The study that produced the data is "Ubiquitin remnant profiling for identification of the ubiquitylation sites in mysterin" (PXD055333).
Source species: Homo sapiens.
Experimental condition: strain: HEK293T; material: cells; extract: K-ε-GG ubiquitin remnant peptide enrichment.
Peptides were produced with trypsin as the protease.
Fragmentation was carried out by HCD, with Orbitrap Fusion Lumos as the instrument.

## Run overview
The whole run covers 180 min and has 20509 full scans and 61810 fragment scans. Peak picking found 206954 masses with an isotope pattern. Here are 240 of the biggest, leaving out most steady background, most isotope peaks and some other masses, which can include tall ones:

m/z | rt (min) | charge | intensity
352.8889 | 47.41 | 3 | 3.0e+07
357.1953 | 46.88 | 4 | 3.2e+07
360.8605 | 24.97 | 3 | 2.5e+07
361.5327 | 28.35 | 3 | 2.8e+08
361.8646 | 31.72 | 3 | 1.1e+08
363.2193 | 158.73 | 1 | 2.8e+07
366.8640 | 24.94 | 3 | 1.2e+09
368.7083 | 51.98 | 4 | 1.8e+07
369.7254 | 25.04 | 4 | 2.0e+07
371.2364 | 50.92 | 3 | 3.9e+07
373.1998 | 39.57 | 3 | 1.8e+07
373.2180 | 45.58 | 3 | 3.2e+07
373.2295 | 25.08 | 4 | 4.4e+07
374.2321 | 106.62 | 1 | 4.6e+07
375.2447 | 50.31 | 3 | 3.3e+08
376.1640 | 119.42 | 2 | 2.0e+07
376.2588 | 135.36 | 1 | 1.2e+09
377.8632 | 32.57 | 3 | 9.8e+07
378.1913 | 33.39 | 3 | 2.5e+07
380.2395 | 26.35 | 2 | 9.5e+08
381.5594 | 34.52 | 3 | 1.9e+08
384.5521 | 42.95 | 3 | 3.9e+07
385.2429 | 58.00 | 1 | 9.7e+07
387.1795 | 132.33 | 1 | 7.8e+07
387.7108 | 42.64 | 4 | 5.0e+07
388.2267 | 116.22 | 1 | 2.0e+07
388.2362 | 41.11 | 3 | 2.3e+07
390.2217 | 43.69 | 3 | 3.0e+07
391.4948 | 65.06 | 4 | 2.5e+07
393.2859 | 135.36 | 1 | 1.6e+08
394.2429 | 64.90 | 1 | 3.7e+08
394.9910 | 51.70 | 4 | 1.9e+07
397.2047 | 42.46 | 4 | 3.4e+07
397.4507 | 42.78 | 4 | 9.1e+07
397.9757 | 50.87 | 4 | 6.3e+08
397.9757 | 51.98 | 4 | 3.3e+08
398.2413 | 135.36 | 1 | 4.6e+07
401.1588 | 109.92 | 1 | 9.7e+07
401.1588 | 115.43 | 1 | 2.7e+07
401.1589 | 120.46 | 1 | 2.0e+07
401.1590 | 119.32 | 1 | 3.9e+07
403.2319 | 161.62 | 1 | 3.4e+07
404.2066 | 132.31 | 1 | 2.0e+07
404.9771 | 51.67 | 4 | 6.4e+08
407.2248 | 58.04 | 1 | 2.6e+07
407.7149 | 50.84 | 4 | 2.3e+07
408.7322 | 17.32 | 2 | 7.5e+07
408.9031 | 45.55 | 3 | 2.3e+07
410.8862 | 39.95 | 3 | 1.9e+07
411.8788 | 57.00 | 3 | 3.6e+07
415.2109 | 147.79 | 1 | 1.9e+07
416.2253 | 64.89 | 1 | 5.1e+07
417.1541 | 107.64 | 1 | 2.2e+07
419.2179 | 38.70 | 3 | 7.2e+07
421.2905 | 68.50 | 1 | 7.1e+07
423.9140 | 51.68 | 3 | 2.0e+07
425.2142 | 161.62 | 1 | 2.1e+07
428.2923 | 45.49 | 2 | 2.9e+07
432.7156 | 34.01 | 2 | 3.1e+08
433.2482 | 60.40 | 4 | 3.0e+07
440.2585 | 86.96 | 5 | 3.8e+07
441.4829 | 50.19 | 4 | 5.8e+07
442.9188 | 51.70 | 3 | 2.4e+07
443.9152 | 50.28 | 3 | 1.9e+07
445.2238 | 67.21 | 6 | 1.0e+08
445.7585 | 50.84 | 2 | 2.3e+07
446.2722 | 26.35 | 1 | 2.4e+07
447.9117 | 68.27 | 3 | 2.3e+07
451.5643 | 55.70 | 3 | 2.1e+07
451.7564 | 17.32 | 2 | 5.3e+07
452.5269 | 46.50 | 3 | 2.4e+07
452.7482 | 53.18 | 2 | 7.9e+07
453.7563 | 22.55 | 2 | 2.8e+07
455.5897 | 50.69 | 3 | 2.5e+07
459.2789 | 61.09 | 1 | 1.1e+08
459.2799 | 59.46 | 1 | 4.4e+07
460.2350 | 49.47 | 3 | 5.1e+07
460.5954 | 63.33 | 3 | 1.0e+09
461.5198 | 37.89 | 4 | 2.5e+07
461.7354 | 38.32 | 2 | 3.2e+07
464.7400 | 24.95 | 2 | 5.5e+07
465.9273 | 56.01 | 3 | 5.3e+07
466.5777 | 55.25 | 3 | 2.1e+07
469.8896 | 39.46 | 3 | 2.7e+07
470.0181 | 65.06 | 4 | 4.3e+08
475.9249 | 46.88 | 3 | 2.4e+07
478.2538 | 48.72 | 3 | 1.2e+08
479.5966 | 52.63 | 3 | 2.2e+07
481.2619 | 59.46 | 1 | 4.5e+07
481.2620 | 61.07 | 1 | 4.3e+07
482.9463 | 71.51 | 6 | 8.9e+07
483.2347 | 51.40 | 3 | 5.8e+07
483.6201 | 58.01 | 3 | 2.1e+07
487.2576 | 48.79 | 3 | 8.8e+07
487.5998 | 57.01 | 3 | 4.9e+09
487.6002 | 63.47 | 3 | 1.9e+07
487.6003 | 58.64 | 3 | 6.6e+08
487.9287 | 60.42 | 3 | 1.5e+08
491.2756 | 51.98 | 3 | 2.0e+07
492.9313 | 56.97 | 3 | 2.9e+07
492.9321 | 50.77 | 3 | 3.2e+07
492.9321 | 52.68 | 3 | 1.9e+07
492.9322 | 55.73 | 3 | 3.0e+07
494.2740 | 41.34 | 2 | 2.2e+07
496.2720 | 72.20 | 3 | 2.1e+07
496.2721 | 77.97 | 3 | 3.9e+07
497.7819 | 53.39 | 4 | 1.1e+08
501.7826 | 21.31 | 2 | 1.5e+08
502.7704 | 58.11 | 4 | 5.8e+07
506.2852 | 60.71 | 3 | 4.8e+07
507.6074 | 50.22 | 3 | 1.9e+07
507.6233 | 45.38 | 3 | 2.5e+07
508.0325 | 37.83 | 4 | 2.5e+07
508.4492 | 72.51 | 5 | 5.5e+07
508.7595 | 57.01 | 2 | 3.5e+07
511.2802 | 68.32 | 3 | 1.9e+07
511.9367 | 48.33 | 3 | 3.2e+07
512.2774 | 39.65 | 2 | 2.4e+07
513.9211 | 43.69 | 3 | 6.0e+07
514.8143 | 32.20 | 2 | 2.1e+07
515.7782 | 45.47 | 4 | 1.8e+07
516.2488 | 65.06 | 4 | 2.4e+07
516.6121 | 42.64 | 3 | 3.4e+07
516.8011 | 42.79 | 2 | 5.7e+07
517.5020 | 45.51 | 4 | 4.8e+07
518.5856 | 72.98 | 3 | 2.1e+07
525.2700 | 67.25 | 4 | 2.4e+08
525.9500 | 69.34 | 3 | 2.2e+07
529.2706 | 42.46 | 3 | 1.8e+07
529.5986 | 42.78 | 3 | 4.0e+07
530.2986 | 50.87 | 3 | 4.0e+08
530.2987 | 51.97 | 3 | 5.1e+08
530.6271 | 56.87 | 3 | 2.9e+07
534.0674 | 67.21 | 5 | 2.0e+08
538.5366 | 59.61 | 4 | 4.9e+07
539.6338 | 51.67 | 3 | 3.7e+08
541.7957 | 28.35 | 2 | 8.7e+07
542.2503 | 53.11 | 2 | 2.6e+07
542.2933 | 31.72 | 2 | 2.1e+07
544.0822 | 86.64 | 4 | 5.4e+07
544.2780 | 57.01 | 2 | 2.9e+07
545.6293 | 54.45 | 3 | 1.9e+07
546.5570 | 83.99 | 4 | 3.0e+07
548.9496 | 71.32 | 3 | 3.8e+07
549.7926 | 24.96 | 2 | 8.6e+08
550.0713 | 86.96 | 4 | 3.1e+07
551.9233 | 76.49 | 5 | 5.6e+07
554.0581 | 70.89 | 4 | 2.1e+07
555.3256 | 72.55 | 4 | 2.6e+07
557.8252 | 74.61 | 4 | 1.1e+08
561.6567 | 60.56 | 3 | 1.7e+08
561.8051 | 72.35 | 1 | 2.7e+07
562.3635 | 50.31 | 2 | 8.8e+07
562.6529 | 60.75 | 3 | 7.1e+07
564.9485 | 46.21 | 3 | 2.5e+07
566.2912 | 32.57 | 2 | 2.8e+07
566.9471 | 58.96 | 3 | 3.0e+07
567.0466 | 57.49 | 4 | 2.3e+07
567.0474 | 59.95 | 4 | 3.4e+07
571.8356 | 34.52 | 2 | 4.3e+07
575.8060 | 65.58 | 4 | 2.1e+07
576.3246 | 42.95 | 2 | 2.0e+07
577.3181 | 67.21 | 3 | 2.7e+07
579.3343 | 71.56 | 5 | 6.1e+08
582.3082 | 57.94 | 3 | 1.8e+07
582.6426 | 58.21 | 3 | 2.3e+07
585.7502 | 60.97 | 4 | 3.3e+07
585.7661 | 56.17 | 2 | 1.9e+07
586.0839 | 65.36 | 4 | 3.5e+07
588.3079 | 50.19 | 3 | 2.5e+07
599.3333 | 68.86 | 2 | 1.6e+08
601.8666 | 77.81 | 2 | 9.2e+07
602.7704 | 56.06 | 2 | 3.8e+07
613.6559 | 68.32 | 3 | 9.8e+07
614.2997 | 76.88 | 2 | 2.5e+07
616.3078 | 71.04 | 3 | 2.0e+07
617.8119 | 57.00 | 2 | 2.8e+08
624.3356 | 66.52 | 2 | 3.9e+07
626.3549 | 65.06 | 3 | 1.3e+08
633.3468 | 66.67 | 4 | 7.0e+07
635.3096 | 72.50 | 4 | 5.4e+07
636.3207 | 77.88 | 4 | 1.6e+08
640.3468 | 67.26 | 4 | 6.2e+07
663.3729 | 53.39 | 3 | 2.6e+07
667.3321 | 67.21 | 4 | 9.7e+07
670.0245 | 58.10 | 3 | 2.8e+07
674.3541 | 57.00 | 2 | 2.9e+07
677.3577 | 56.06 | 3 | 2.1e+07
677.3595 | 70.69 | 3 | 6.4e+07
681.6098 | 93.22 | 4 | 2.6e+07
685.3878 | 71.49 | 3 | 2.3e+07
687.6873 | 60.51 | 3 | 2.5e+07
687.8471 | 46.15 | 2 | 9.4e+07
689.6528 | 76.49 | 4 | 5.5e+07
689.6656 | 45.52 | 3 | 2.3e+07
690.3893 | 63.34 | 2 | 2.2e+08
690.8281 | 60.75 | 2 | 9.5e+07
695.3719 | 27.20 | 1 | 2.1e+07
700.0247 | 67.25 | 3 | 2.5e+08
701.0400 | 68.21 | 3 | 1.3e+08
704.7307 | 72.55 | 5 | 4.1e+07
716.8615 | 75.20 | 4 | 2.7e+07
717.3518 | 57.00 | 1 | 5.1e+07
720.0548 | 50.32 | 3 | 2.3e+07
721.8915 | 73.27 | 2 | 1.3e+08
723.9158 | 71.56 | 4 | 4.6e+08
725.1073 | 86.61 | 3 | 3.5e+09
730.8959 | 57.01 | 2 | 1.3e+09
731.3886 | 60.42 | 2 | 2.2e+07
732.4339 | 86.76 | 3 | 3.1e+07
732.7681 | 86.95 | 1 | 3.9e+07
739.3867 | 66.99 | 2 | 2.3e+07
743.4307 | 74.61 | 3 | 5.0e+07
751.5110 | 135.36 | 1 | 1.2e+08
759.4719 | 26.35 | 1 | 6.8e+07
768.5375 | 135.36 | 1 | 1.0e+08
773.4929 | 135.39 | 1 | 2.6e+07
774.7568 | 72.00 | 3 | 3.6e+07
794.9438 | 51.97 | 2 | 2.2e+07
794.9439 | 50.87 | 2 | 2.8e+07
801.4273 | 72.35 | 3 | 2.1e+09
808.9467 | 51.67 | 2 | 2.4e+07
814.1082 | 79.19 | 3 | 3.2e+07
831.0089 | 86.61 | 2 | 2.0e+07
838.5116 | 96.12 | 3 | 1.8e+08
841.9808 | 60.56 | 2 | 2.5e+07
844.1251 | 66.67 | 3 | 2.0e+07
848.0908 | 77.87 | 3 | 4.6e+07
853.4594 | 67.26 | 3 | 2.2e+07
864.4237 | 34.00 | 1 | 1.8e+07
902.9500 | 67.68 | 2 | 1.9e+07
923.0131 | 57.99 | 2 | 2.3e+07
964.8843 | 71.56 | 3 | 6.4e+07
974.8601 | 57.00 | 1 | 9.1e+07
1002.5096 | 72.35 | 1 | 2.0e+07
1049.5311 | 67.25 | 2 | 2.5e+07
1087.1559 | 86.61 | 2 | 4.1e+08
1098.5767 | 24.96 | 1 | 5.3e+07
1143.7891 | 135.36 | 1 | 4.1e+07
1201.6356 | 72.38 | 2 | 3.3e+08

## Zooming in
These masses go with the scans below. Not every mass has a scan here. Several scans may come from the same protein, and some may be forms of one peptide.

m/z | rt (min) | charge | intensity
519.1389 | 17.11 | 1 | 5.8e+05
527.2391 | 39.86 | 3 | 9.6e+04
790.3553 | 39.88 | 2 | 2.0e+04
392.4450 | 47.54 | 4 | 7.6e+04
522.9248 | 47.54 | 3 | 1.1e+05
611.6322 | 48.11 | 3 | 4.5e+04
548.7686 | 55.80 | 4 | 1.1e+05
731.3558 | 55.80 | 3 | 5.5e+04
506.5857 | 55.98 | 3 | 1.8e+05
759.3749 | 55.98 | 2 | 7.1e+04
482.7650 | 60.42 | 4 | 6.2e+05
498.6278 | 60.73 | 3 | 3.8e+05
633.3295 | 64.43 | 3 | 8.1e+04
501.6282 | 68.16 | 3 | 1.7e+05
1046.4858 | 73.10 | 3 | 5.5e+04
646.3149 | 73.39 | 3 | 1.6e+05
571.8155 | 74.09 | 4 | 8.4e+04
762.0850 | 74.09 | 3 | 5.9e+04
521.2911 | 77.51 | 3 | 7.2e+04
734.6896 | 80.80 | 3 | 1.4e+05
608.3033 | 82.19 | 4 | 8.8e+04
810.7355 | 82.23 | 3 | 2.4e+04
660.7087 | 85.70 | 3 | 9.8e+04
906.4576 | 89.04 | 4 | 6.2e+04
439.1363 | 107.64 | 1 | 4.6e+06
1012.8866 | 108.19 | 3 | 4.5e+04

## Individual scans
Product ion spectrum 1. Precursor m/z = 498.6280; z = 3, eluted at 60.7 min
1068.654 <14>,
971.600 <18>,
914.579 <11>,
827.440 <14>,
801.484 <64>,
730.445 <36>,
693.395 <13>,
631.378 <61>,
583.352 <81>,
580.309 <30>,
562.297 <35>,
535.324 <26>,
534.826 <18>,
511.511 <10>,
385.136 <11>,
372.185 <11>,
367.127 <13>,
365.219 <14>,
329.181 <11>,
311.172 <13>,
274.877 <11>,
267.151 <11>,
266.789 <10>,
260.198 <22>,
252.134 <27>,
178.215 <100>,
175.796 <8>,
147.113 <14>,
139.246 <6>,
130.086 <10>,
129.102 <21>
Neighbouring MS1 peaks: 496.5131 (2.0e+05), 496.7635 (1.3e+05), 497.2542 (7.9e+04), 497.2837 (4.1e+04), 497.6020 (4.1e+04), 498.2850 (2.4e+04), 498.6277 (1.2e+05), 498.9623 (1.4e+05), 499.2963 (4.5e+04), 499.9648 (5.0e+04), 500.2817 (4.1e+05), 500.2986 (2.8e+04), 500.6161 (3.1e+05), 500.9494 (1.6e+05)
Proposed peptide: QSLPPGLAVK[+114.0429]ELK [very strong]
Protein: Large ribosomal subunit protein eL38 (RPL38, P63173)
Peak identities: 583.352 y10^2+ | 801.484 y6 | 631.378 y4 | 730.445 y5 | 562.297 b6-H2O | 580.309 b6 | 252.134 int. PPG | 535.324 int. PPGLAV | 260.198 y2 | 129.102 y1-H2O | 971.600 y8 | 534.826 y9^2+ | 1068.654 y9 | 147.113 y1 | 365.219 int. LPPG | 693.395 b7 | 311.172 b3-H2O | 914.579 y7 | 329.181 b3 | 130.086 y1-NH3

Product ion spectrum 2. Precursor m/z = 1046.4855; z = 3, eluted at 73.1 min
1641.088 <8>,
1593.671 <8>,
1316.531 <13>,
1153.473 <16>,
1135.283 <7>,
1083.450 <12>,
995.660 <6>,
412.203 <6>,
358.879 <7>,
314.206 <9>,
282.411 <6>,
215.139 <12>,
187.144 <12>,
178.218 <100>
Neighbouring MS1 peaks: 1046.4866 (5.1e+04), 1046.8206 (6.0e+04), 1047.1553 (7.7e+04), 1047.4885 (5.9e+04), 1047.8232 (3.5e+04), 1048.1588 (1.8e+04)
Proposed peptide: TIVITK[+114.0429]TTPQSEMGGYYC[+57.0215]NVC[+57.0215]DC[+57.0215]VVK [weak]
Protein: Zinc finger matrin-type protein 2 (ZMAT2, Q96NC0), if the peptide is right
Peak identities: 1153.473 y9 | 1316.531 y10 | 215.139 b2 | 187.144 a2 | 1083.450 y18^2+ | 314.206 b3 | 1593.671 y13

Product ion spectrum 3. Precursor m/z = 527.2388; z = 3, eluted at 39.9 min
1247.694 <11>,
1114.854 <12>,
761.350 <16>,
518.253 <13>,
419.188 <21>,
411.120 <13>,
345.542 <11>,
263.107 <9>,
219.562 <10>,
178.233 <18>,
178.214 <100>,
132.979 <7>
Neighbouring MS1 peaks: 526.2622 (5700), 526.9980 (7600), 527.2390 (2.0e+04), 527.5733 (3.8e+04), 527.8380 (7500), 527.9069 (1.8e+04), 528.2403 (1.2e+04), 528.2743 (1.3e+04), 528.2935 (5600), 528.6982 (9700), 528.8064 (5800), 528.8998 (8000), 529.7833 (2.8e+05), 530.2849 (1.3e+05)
Proposed peptide: SAK[+114.0429]GMTENEVEDR [strong]
Protein: Cullin-2 (CUL2, Q13617)
Peak identities: 419.188 y3 | 761.350 y6 | 518.253 y4

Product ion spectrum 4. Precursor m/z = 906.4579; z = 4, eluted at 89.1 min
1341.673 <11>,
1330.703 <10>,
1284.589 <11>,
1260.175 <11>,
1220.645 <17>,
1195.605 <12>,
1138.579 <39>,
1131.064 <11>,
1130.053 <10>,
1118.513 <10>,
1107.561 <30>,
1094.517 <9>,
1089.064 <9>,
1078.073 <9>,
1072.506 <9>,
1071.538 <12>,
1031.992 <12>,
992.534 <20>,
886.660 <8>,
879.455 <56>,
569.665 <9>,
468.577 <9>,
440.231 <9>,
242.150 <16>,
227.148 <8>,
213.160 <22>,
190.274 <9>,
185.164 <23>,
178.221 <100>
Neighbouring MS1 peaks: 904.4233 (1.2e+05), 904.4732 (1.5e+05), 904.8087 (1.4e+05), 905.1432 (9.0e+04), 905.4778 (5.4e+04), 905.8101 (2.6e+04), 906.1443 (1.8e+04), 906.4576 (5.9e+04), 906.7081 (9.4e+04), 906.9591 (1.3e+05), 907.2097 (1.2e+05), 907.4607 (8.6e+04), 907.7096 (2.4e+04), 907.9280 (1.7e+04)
Proposed peptide: LVIQSTGGGEEYLPVSHTC[+57.0215]FNLLDLPK[+114.0429]YTEK [weak]
Protein: Probable E3 ubiquitin-protein ligase HERC4 (HERC4, Q5GLZ8), if the peptide is right
Peak identities: 879.455 y6 | 1138.579 y18^2+ | 1107.561 y8 | 185.164 a2 | 213.160 b2 | 992.534 y7 | 1220.645 y9 | 242.150 int. IQ | 1031.992 y16-NH3^2+ | 1071.538 b11 | 1130.053 y18-NH3^2+ | 440.231 y6^2+

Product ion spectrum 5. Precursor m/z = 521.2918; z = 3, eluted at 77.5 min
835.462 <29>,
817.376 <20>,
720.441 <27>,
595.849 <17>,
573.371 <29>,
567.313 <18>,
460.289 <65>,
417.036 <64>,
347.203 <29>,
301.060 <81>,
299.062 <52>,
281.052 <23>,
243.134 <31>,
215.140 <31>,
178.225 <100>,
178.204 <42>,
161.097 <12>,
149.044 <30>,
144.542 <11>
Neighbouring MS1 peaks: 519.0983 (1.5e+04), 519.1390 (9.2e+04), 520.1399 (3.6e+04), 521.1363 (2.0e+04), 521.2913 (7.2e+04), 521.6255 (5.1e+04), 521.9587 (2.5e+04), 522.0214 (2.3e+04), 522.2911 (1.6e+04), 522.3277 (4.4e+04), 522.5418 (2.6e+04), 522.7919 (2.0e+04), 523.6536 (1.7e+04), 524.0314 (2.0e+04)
Proposed peptide: IEEIK[+114.0429]DFLLTAR [very strong]
Protein: Large ribosomal subunit protein eL38 (RPL38, P63173)
Peak identities: 460.289 y4 | 243.134 b2 | 215.140 a2 | 347.203 y3 | 835.462 y7 | 573.371 y5 | 720.441 y6 | 595.849 y9^2+

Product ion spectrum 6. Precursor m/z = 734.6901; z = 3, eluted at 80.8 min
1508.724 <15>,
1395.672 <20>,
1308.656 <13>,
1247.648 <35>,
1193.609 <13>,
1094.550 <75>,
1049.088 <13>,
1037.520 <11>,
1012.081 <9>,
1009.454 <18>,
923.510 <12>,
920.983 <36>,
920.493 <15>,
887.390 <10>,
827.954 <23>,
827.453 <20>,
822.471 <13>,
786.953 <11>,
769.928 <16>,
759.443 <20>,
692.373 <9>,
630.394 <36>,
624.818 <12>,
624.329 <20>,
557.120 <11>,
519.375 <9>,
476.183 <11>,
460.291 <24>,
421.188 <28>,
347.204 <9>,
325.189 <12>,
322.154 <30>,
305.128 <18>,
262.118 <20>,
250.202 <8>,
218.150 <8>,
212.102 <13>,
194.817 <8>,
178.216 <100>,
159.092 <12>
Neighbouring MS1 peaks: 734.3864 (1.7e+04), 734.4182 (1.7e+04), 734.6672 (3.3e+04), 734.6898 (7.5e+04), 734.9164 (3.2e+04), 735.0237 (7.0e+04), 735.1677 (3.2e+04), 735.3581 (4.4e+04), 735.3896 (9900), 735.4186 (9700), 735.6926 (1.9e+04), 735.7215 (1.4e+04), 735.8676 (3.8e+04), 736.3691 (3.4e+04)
Proposed peptide: WYAIC[+57.0215]LSDVGDYEGIK[+114.0429]AK [strong]
Protein: Regulator of microtubule dynamics protein 1 (RMDN1, Q96DB5)
Peak identities: 1094.550 y9 | 630.394 y5 | 322.154 a2 | 421.188 b3 | 460.291 y3 | 1395.672 y12 | 759.443 y6 | 1009.454 b8 | 1193.609 y10 | 1308.656 y11 | 159.092 imm W | 1037.520 y8 | 476.183 int. C[+57.0215]LSD | 218.150 y2

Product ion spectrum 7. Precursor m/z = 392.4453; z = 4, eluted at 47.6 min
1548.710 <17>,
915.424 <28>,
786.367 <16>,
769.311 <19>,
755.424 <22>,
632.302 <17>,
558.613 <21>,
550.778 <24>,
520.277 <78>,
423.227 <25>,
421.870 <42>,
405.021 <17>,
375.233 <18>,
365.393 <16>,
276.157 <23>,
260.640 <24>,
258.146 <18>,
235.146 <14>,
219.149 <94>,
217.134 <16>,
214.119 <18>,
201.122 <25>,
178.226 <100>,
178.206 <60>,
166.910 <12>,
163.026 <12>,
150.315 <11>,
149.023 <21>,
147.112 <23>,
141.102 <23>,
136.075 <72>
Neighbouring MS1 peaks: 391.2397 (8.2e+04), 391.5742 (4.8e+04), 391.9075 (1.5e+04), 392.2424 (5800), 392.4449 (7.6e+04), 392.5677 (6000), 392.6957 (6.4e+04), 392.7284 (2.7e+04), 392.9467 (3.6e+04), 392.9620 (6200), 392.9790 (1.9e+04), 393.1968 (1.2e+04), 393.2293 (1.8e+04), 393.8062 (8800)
Proposed peptide: FVYK[+114.0429]EEHPFEK [very strong]
Protein: Gamma-aminobutyric acid receptor-associated protein (GABARAP, O95166)
Peak identities: 219.149 a2 | 520.277 y4 | 136.075 imm Y | 915.424 y7 | 423.227 y3 | 260.640 y4^2+ | 147.112 y1 | 276.157 y2 | 258.146 y2-H2O | 786.367 y6

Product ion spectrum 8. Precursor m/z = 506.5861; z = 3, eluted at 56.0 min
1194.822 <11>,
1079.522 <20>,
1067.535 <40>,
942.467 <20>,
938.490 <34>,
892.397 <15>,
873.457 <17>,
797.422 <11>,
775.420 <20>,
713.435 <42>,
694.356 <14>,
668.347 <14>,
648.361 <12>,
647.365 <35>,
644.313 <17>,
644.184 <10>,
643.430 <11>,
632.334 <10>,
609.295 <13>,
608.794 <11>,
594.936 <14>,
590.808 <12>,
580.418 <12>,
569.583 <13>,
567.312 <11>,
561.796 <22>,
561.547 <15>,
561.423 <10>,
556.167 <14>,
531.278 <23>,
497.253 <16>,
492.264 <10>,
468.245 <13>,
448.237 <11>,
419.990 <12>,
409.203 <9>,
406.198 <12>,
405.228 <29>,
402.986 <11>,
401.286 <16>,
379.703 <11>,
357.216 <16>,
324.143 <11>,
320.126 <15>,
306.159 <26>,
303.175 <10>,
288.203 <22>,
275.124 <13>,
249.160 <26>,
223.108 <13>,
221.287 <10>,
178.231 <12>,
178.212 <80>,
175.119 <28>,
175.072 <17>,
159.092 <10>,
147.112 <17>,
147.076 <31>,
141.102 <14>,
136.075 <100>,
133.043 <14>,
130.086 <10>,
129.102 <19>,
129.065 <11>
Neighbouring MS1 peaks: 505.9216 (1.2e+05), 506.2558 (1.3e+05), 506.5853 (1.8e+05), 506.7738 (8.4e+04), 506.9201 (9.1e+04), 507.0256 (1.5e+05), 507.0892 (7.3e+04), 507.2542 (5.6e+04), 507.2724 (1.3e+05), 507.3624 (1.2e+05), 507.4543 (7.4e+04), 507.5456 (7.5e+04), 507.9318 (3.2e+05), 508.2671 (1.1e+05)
Proposed peptide: SSYLEYQK[+114.0429]VMR [very strong]
Protein: Structural maintenance of chromosomes protein 2 (SMC2, O95347)
Peak identities: 136.075 imm Y | 1067.535 y7 | 647.365 y4 | 938.490 y6 | 147.076 a2 | 405.228 y3 | 175.119 y1 | 306.159 y2 | 775.420 y5 | 175.072 b2 | 320.126 b3-H2O | 590.808 y8^2+ | 406.198 int. YLE | 379.703 y5-NH3^2+

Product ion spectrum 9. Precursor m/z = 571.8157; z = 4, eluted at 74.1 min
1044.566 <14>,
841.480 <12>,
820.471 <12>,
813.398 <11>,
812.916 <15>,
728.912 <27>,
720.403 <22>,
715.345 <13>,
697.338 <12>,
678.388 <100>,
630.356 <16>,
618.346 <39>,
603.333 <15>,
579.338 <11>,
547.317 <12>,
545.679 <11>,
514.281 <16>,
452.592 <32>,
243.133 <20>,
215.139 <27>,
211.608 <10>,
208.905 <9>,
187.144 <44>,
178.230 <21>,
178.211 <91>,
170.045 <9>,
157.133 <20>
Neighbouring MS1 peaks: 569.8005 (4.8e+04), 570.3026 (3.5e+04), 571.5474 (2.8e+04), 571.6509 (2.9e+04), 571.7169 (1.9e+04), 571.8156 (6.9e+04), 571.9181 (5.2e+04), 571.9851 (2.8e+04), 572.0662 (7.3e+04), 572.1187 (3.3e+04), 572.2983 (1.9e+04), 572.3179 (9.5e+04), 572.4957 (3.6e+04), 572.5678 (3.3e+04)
Proposed peptide: TILEEEITPTIQK[+114.0429]LKEER [weak]; else TILEEEITPTIQKLK[+114.0429]EER [weak]
Protein: Structural maintenance of chromosomes protein 2 (SMC2, O95347)
Peak identities, taking the likeliest candidate: 678.388 y10^2+ | 187.144 a2 | 452.592 y10^3+ | 215.139 b2 | 728.912 y11^2+ | 720.403 y11-NH3^2+ | 243.133 int. LE | 514.281 y7-NH3^2+ | 1044.566 y7 | 715.345 b6 | 697.338 b6-H2O | 579.338 y8^2+

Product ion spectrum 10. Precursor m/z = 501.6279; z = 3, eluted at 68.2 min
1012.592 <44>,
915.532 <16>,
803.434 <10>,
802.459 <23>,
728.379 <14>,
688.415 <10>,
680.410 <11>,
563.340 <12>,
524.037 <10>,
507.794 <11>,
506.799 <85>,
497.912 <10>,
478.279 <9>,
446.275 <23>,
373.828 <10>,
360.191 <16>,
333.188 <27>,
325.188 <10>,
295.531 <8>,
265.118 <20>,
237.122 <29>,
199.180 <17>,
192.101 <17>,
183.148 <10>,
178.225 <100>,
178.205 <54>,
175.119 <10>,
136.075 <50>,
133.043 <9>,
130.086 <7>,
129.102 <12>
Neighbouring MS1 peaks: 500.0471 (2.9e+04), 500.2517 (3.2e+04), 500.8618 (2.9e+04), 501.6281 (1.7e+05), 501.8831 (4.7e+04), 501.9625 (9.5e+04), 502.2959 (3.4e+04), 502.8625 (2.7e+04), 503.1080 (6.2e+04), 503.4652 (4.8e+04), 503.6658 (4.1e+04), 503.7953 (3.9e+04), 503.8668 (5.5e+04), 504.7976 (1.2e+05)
Proposed peptide: YTIIPLNK[+114.0429]ISAR [very strong]
Protein: Structural maintenance of chromosomes protein 2 (SMC2, O95347)
Peak identities: 506.799 y8^2+ | 136.075 imm Y | 1012.592 y8 | 237.122 a2 | 333.188 y3 | 446.275 y4 | 802.459 y6 | 265.118 b2 | 915.532 y7 | 360.191 b3-H2O | 563.340 y9^2+ | 680.410 int. PLNK[+114.0429]I | 688.415 y5 | 175.119 y1 | 325.188 int. PLN

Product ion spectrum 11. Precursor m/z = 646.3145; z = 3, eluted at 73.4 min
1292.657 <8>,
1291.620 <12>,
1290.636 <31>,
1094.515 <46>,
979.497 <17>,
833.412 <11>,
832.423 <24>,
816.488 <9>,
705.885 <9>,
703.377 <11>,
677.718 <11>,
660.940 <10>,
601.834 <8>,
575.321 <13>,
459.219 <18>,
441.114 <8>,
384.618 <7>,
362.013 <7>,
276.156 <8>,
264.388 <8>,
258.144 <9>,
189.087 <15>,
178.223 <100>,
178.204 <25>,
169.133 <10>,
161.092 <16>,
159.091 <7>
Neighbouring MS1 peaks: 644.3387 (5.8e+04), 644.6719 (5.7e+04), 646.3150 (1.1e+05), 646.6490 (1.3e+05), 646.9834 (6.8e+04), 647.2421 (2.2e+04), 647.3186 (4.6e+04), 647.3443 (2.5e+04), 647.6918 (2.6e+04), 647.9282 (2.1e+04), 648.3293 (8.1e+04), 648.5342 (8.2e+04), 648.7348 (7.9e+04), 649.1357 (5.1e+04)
Proposed peptide: STSK[+114.0429]EPVDFEQWIEK [very strong]
Protein: Intraflagellar transport protein 25 homolog (IFT25, Q9Y547)
Peak identities: 1094.515 y8 | 1290.636 y10 | 832.423 y6 | 459.219 int. SK[+114.0429]E | 979.497 y7 | 161.092 a2 | 189.087 b2 | 575.321 y4 | 703.377 y5 | 258.144 y2-H2O | 276.156 y2 | 159.091 imm W

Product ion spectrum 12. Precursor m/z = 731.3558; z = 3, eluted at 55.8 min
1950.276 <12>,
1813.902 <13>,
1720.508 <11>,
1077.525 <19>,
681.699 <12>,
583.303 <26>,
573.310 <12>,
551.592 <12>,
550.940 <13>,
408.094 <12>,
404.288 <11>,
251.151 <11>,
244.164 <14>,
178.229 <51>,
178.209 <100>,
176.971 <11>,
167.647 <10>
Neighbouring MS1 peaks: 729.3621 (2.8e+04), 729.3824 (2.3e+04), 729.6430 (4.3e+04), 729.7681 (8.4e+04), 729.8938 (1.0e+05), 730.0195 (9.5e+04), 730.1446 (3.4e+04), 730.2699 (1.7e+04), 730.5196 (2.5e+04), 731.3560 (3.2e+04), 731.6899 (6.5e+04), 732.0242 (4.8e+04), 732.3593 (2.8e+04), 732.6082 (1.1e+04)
Proposed peptide: HLFGQPNSAYDFK[+114.0429]TNNPK [strong]
Protein: Structural maintenance of chromosomes protein 2 (SMC2, O95347)
Peak identities: 583.303 b5 | 1077.525 y8 | 244.164 y2 | 573.310 y5 | 251.151 b2

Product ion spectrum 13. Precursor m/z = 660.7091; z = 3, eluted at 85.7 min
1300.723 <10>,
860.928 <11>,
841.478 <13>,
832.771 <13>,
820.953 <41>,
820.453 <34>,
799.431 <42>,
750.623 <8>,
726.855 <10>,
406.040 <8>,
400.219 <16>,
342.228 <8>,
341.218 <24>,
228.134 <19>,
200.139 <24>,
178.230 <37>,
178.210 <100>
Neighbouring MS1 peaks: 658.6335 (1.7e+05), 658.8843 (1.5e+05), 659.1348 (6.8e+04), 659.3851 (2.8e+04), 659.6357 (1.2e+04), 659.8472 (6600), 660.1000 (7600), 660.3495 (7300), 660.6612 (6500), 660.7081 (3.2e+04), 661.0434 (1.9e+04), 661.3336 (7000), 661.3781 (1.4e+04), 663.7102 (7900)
Proposed peptide: NLIPK[+114.0429]LTSSLPDVEALR [strong]
Protein: Probable E3 ubiquitin-protein ligase HERC4 (HERC4, Q5GLZ8)
Peak identities: 799.431 y7 | 820.953 y14^2+ isotope | 820.453 y14^2+ | 200.139 a2 | 341.218 b3 | 228.134 b2 | 400.219 y7^2+

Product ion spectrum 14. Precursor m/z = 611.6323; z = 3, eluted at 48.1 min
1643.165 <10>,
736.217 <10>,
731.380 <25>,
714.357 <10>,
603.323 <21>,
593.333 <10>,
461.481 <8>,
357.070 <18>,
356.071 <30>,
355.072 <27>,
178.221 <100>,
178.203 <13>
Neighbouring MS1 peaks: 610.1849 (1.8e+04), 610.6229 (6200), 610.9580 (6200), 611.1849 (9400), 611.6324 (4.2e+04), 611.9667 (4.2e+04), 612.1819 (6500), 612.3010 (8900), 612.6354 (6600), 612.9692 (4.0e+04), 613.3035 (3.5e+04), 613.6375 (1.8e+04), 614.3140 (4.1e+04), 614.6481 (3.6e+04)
Proposed peptide: EKEIDDC[+57.0215]LVQAK[+114.0429]DR [weak]
Protein: Receptor expression-enhancing protein 1 (REEP1, Q9H902), if the peptide is right
Peak identities: 731.380 y5 | 603.323 y4 | 714.357 y5-NH3

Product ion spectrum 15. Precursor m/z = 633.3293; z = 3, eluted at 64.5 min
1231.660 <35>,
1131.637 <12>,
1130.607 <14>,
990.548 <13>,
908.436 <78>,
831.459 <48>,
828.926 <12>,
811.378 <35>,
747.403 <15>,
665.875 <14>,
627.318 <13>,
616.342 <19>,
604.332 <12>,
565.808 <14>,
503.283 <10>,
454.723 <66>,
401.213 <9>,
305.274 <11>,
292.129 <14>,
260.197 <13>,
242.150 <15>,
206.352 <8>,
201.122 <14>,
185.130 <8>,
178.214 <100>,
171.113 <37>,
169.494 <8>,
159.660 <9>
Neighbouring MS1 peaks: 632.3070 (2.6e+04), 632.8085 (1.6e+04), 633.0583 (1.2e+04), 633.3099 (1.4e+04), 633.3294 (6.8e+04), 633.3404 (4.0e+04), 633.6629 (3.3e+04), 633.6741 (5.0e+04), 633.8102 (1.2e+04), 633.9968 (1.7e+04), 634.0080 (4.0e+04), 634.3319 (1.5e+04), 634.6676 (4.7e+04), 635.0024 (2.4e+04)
Proposed peptide: IAK[+114.0429]MLFATPPSSTYEK [weak]
Protein: Regulator of microtubule dynamics protein 1 (RMDN1, Q96DB5), if the peptide is right
Peak identities: 908.436 y8 | 454.723 y8^2+ | 811.378 y7 | 627.318 parent-H2O^3+ | 990.548 b8 | 401.213 b6-NH3^2+ | 185.130 b2

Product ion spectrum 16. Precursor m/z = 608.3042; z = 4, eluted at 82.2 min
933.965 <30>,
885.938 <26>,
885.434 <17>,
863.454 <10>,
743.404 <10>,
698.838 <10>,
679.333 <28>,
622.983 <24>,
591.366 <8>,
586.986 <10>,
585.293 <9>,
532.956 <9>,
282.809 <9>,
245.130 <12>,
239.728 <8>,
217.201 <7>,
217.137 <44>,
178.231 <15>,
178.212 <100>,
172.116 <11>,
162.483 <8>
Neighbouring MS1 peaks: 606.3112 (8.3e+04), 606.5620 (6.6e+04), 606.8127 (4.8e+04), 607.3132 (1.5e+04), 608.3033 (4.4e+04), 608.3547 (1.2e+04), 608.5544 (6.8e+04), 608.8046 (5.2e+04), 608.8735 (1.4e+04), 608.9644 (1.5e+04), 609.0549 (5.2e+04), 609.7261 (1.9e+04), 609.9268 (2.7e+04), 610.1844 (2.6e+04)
Proposed peptide: MLFATPPSSTYEK[+114.0429]ALGYFHR [strong]
Protein: Regulator of microtubule dynamics protein 1 (RMDN1, Q96DB5)
Peak identities: 217.137 a2 | 933.965 y15^2+ | 679.333 y5 | 885.938 y14^2+ isotope | 622.983 y15^3+ | 885.434 y14^2+ | 245.130 b2 | 863.454 y7

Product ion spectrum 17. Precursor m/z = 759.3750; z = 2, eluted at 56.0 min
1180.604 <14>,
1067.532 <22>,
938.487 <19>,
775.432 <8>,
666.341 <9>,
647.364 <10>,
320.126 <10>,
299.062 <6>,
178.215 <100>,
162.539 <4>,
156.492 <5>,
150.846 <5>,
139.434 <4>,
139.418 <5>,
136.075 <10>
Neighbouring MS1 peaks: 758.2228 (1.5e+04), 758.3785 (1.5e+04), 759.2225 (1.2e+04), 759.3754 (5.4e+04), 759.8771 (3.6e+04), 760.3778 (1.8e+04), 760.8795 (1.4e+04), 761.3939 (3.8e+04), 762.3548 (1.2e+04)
Same neutral mass as scan 8, at another charge and at about the same time. Recurring here: scan 8's y4, y5, y6 and y7.
Proposed peptide: SSYLEYQK[+114.0429]VMR [very strong]
Protein: Structural maintenance of chromosomes protein 2 (SMC2, O95347)
Peak identities: 1067.532 y7 | 938.487 y6 | 1180.604 y8 | 647.364 y4 | 136.075 imm Y | 320.126 b3-H2O | 775.432 y5

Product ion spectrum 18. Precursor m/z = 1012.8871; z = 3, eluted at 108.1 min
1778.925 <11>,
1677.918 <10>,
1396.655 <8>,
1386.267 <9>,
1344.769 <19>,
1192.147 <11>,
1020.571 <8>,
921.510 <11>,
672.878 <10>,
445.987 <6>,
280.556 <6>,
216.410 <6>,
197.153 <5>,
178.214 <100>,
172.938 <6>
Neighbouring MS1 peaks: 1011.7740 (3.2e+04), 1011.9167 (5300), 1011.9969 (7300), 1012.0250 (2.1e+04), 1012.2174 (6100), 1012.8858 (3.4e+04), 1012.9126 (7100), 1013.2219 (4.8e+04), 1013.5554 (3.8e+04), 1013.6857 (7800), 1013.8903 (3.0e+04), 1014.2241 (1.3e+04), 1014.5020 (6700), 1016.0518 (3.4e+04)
Proposed peptide: LTPELTPFVLFTGFEPVQVQQYIK[+114.0429]K [weak]
Protein: PAX-interacting protein 1 (PAXIP1, Q6ZW49), if the peptide is right
Peak identities: 1344.769 y10 | 1778.925 y14 | 921.510 y6 | 672.878 y10^2+ | 1677.918 y13 | 1020.571 y7

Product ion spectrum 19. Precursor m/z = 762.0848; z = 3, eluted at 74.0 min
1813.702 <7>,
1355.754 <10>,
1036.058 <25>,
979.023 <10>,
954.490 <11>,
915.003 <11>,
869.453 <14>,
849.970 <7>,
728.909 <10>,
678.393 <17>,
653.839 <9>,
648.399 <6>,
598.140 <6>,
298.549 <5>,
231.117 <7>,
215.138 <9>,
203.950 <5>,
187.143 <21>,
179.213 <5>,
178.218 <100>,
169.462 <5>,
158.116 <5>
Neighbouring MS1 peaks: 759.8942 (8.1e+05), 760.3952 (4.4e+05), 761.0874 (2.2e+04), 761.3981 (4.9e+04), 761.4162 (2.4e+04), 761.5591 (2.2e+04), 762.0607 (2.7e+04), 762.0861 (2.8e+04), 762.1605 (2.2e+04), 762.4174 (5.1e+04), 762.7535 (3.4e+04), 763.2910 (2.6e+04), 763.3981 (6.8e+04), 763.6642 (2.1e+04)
Proposed peptide: TILEEEITPTIQKLK[+114.0429]EER [weak]; else TILEEEITPTIQK[+114.0429]LKEER [weak]
Protein: Structural maintenance of chromosomes protein 2 (SMC2, O95347)
Peak identities, taking the likeliest candidate: 187.143 a2 | 678.393 y10^2+ | 1355.754 y10 | 728.909 y11^2+ | 979.023 y15^2+ | 215.138 b2 | 849.970 y13^2+

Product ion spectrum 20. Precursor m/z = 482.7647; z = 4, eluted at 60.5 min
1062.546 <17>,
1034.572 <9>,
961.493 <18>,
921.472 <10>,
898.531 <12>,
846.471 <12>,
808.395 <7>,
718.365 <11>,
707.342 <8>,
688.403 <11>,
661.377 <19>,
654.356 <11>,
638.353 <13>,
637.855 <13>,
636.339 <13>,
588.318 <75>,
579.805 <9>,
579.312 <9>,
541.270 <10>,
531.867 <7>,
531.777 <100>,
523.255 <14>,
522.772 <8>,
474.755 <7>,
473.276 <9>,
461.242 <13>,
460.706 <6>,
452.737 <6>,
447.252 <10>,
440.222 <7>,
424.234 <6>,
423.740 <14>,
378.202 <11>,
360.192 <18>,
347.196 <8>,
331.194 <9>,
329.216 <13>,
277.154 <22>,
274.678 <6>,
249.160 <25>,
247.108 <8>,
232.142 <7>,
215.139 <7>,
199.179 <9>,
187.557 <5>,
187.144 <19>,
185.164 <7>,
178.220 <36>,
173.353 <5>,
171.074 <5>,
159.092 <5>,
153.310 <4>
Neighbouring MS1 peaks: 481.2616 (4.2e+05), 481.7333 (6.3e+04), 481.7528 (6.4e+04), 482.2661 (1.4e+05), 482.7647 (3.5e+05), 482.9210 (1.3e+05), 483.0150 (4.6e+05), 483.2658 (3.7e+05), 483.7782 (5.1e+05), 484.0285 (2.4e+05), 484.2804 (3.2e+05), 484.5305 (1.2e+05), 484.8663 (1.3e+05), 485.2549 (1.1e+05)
Proposed peptide: YLYTLVITDKEK[+114.0429]AEK [moderate]; else YLYTLVITDK[+114.0429]EKAEK [very weak]
Protein: Large ribosomal subunit protein eL38 (RPL38, P63173)
Peak identities, taking the likeliest candidate: 531.777 y8^2+ | 588.318 y9^2+ | 249.160 a2 | 277.154 b2 | 187.144 int. TL-CO | 360.192 int. LYT-H2O | 961.493 y7 | 1062.546 y8 | 423.740 y6^2+ | 523.255 b4-H2O | 636.339 b5-H2O | 638.353 y10^2+ isotope | 637.855 y10^2+ | 846.471 y6 | 378.202 int. LYT | 718.365 y5 | 654.356 b5 | 541.270 b4 | 579.805 y9-NH3^2+ | 579.312 y9-H2O^2+ | 347.196 y3 | 522.772 y8-H2O^2+ | 215.139 int. TL | 440.222 b3

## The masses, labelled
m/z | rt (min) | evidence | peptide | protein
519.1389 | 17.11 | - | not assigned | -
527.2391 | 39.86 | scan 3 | SAK[+114.0429]GMTENEVEDR | CUL2
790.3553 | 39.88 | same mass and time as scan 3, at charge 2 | SAK[+114.0429]GMTENEVEDR | CUL2
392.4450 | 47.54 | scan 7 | FVYK[+114.0429]EEHPFEK | GABARAP
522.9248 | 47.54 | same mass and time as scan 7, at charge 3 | FVYK[+114.0429]EEHPFEK | GABARAP
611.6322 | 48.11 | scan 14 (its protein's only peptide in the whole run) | EKEIDDC[+57.0215]LVQAK[+114.0429]DR (uncertain) | REEP1, if the peptide is right (rests on one peptide)
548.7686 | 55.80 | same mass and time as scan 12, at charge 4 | HLFGQPNSAYDFK[+114.0429]TNNPK | SMC2
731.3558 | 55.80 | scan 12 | HLFGQPNSAYDFK[+114.0429]TNNPK | SMC2
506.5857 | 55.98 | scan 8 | SSYLEYQK[+114.0429]VMR | SMC2
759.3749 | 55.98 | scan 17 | SSYLEYQK[+114.0429]VMR | SMC2
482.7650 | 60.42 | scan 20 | YLYTLVITDKEK[+114.0429]AEK (site uncertain) | RPL38
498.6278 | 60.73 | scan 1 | QSLPPGLAVK[+114.0429]ELK | RPL38
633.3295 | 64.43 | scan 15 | IAK[+114.0429]MLFATPPSSTYEK (uncertain) | RMDN1, if the peptide is right
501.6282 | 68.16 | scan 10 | YTIIPLNK[+114.0429]ISAR | SMC2
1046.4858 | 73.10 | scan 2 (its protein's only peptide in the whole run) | TIVITK[+114.0429]TTPQSEMGGYYC[+57.0215]NVC[+57.0215]DC[+57.0215]VVK (uncertain) | ZMAT2, if the peptide is right (rests on one peptide)
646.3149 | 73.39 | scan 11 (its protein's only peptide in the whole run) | STSK[+114.0429]EPVDFEQWIEK | IFT25 (rests on one peptide)
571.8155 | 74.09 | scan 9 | TILEEEITPTIQK[+114.0429]LKEER (site uncertain) | SMC2
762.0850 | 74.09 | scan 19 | TILEEEITPTIQKLK[+114.0429]EER (site uncertain) | SMC2
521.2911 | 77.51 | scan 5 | IEEIK[+114.0429]DFLLTAR | RPL38
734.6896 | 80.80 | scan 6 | WYAIC[+57.0215]LSDVGDYEGIK[+114.0429]AK | RMDN1
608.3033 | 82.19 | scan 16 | MLFATPPSSTYEK[+114.0429]ALGYFHR | RMDN1
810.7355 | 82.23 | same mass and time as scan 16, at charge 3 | MLFATPPSSTYEK[+114.0429]ALGYFHR | RMDN1
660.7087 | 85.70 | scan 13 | NLIPK[+114.0429]LTSSLPDVEALR | HERC4
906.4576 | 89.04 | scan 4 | LVIQSTGGGEEYLPVSHTC[+57.0215]FNLLDLPK[+114.0429]YTEK (uncertain) | HERC4, if the peptide is right
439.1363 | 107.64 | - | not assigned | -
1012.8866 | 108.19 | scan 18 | LTPELTPFVLFTGFEPVQVQQYIK[+114.0429]K (uncertain) | PAXIP1, if the peptide is right

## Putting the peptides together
- Scans 1, 5 and 20: 3 peptides of Large ribosomal subunit protein eL38 (RPL38, P63173). These scans cover residues 5-16, 41-55 and 58-70 of its 70 residues.
- Scans 6 and 16: 2 peptides of Regulator of microtubule dynamics protein 1 (RMDN1, Q96DB5). These scans cover residues 166-183 and 231-250 of its 314 residues. Scan 15 may belong here too.
- Scans 8, 9, 10, 12, 17 and 19: 4 peptides of Structural maintenance of chromosomes protein 2 (SMC2, O95347). These scans cover residues 197-225, 573-584 and 946-963 of its 1197 residues.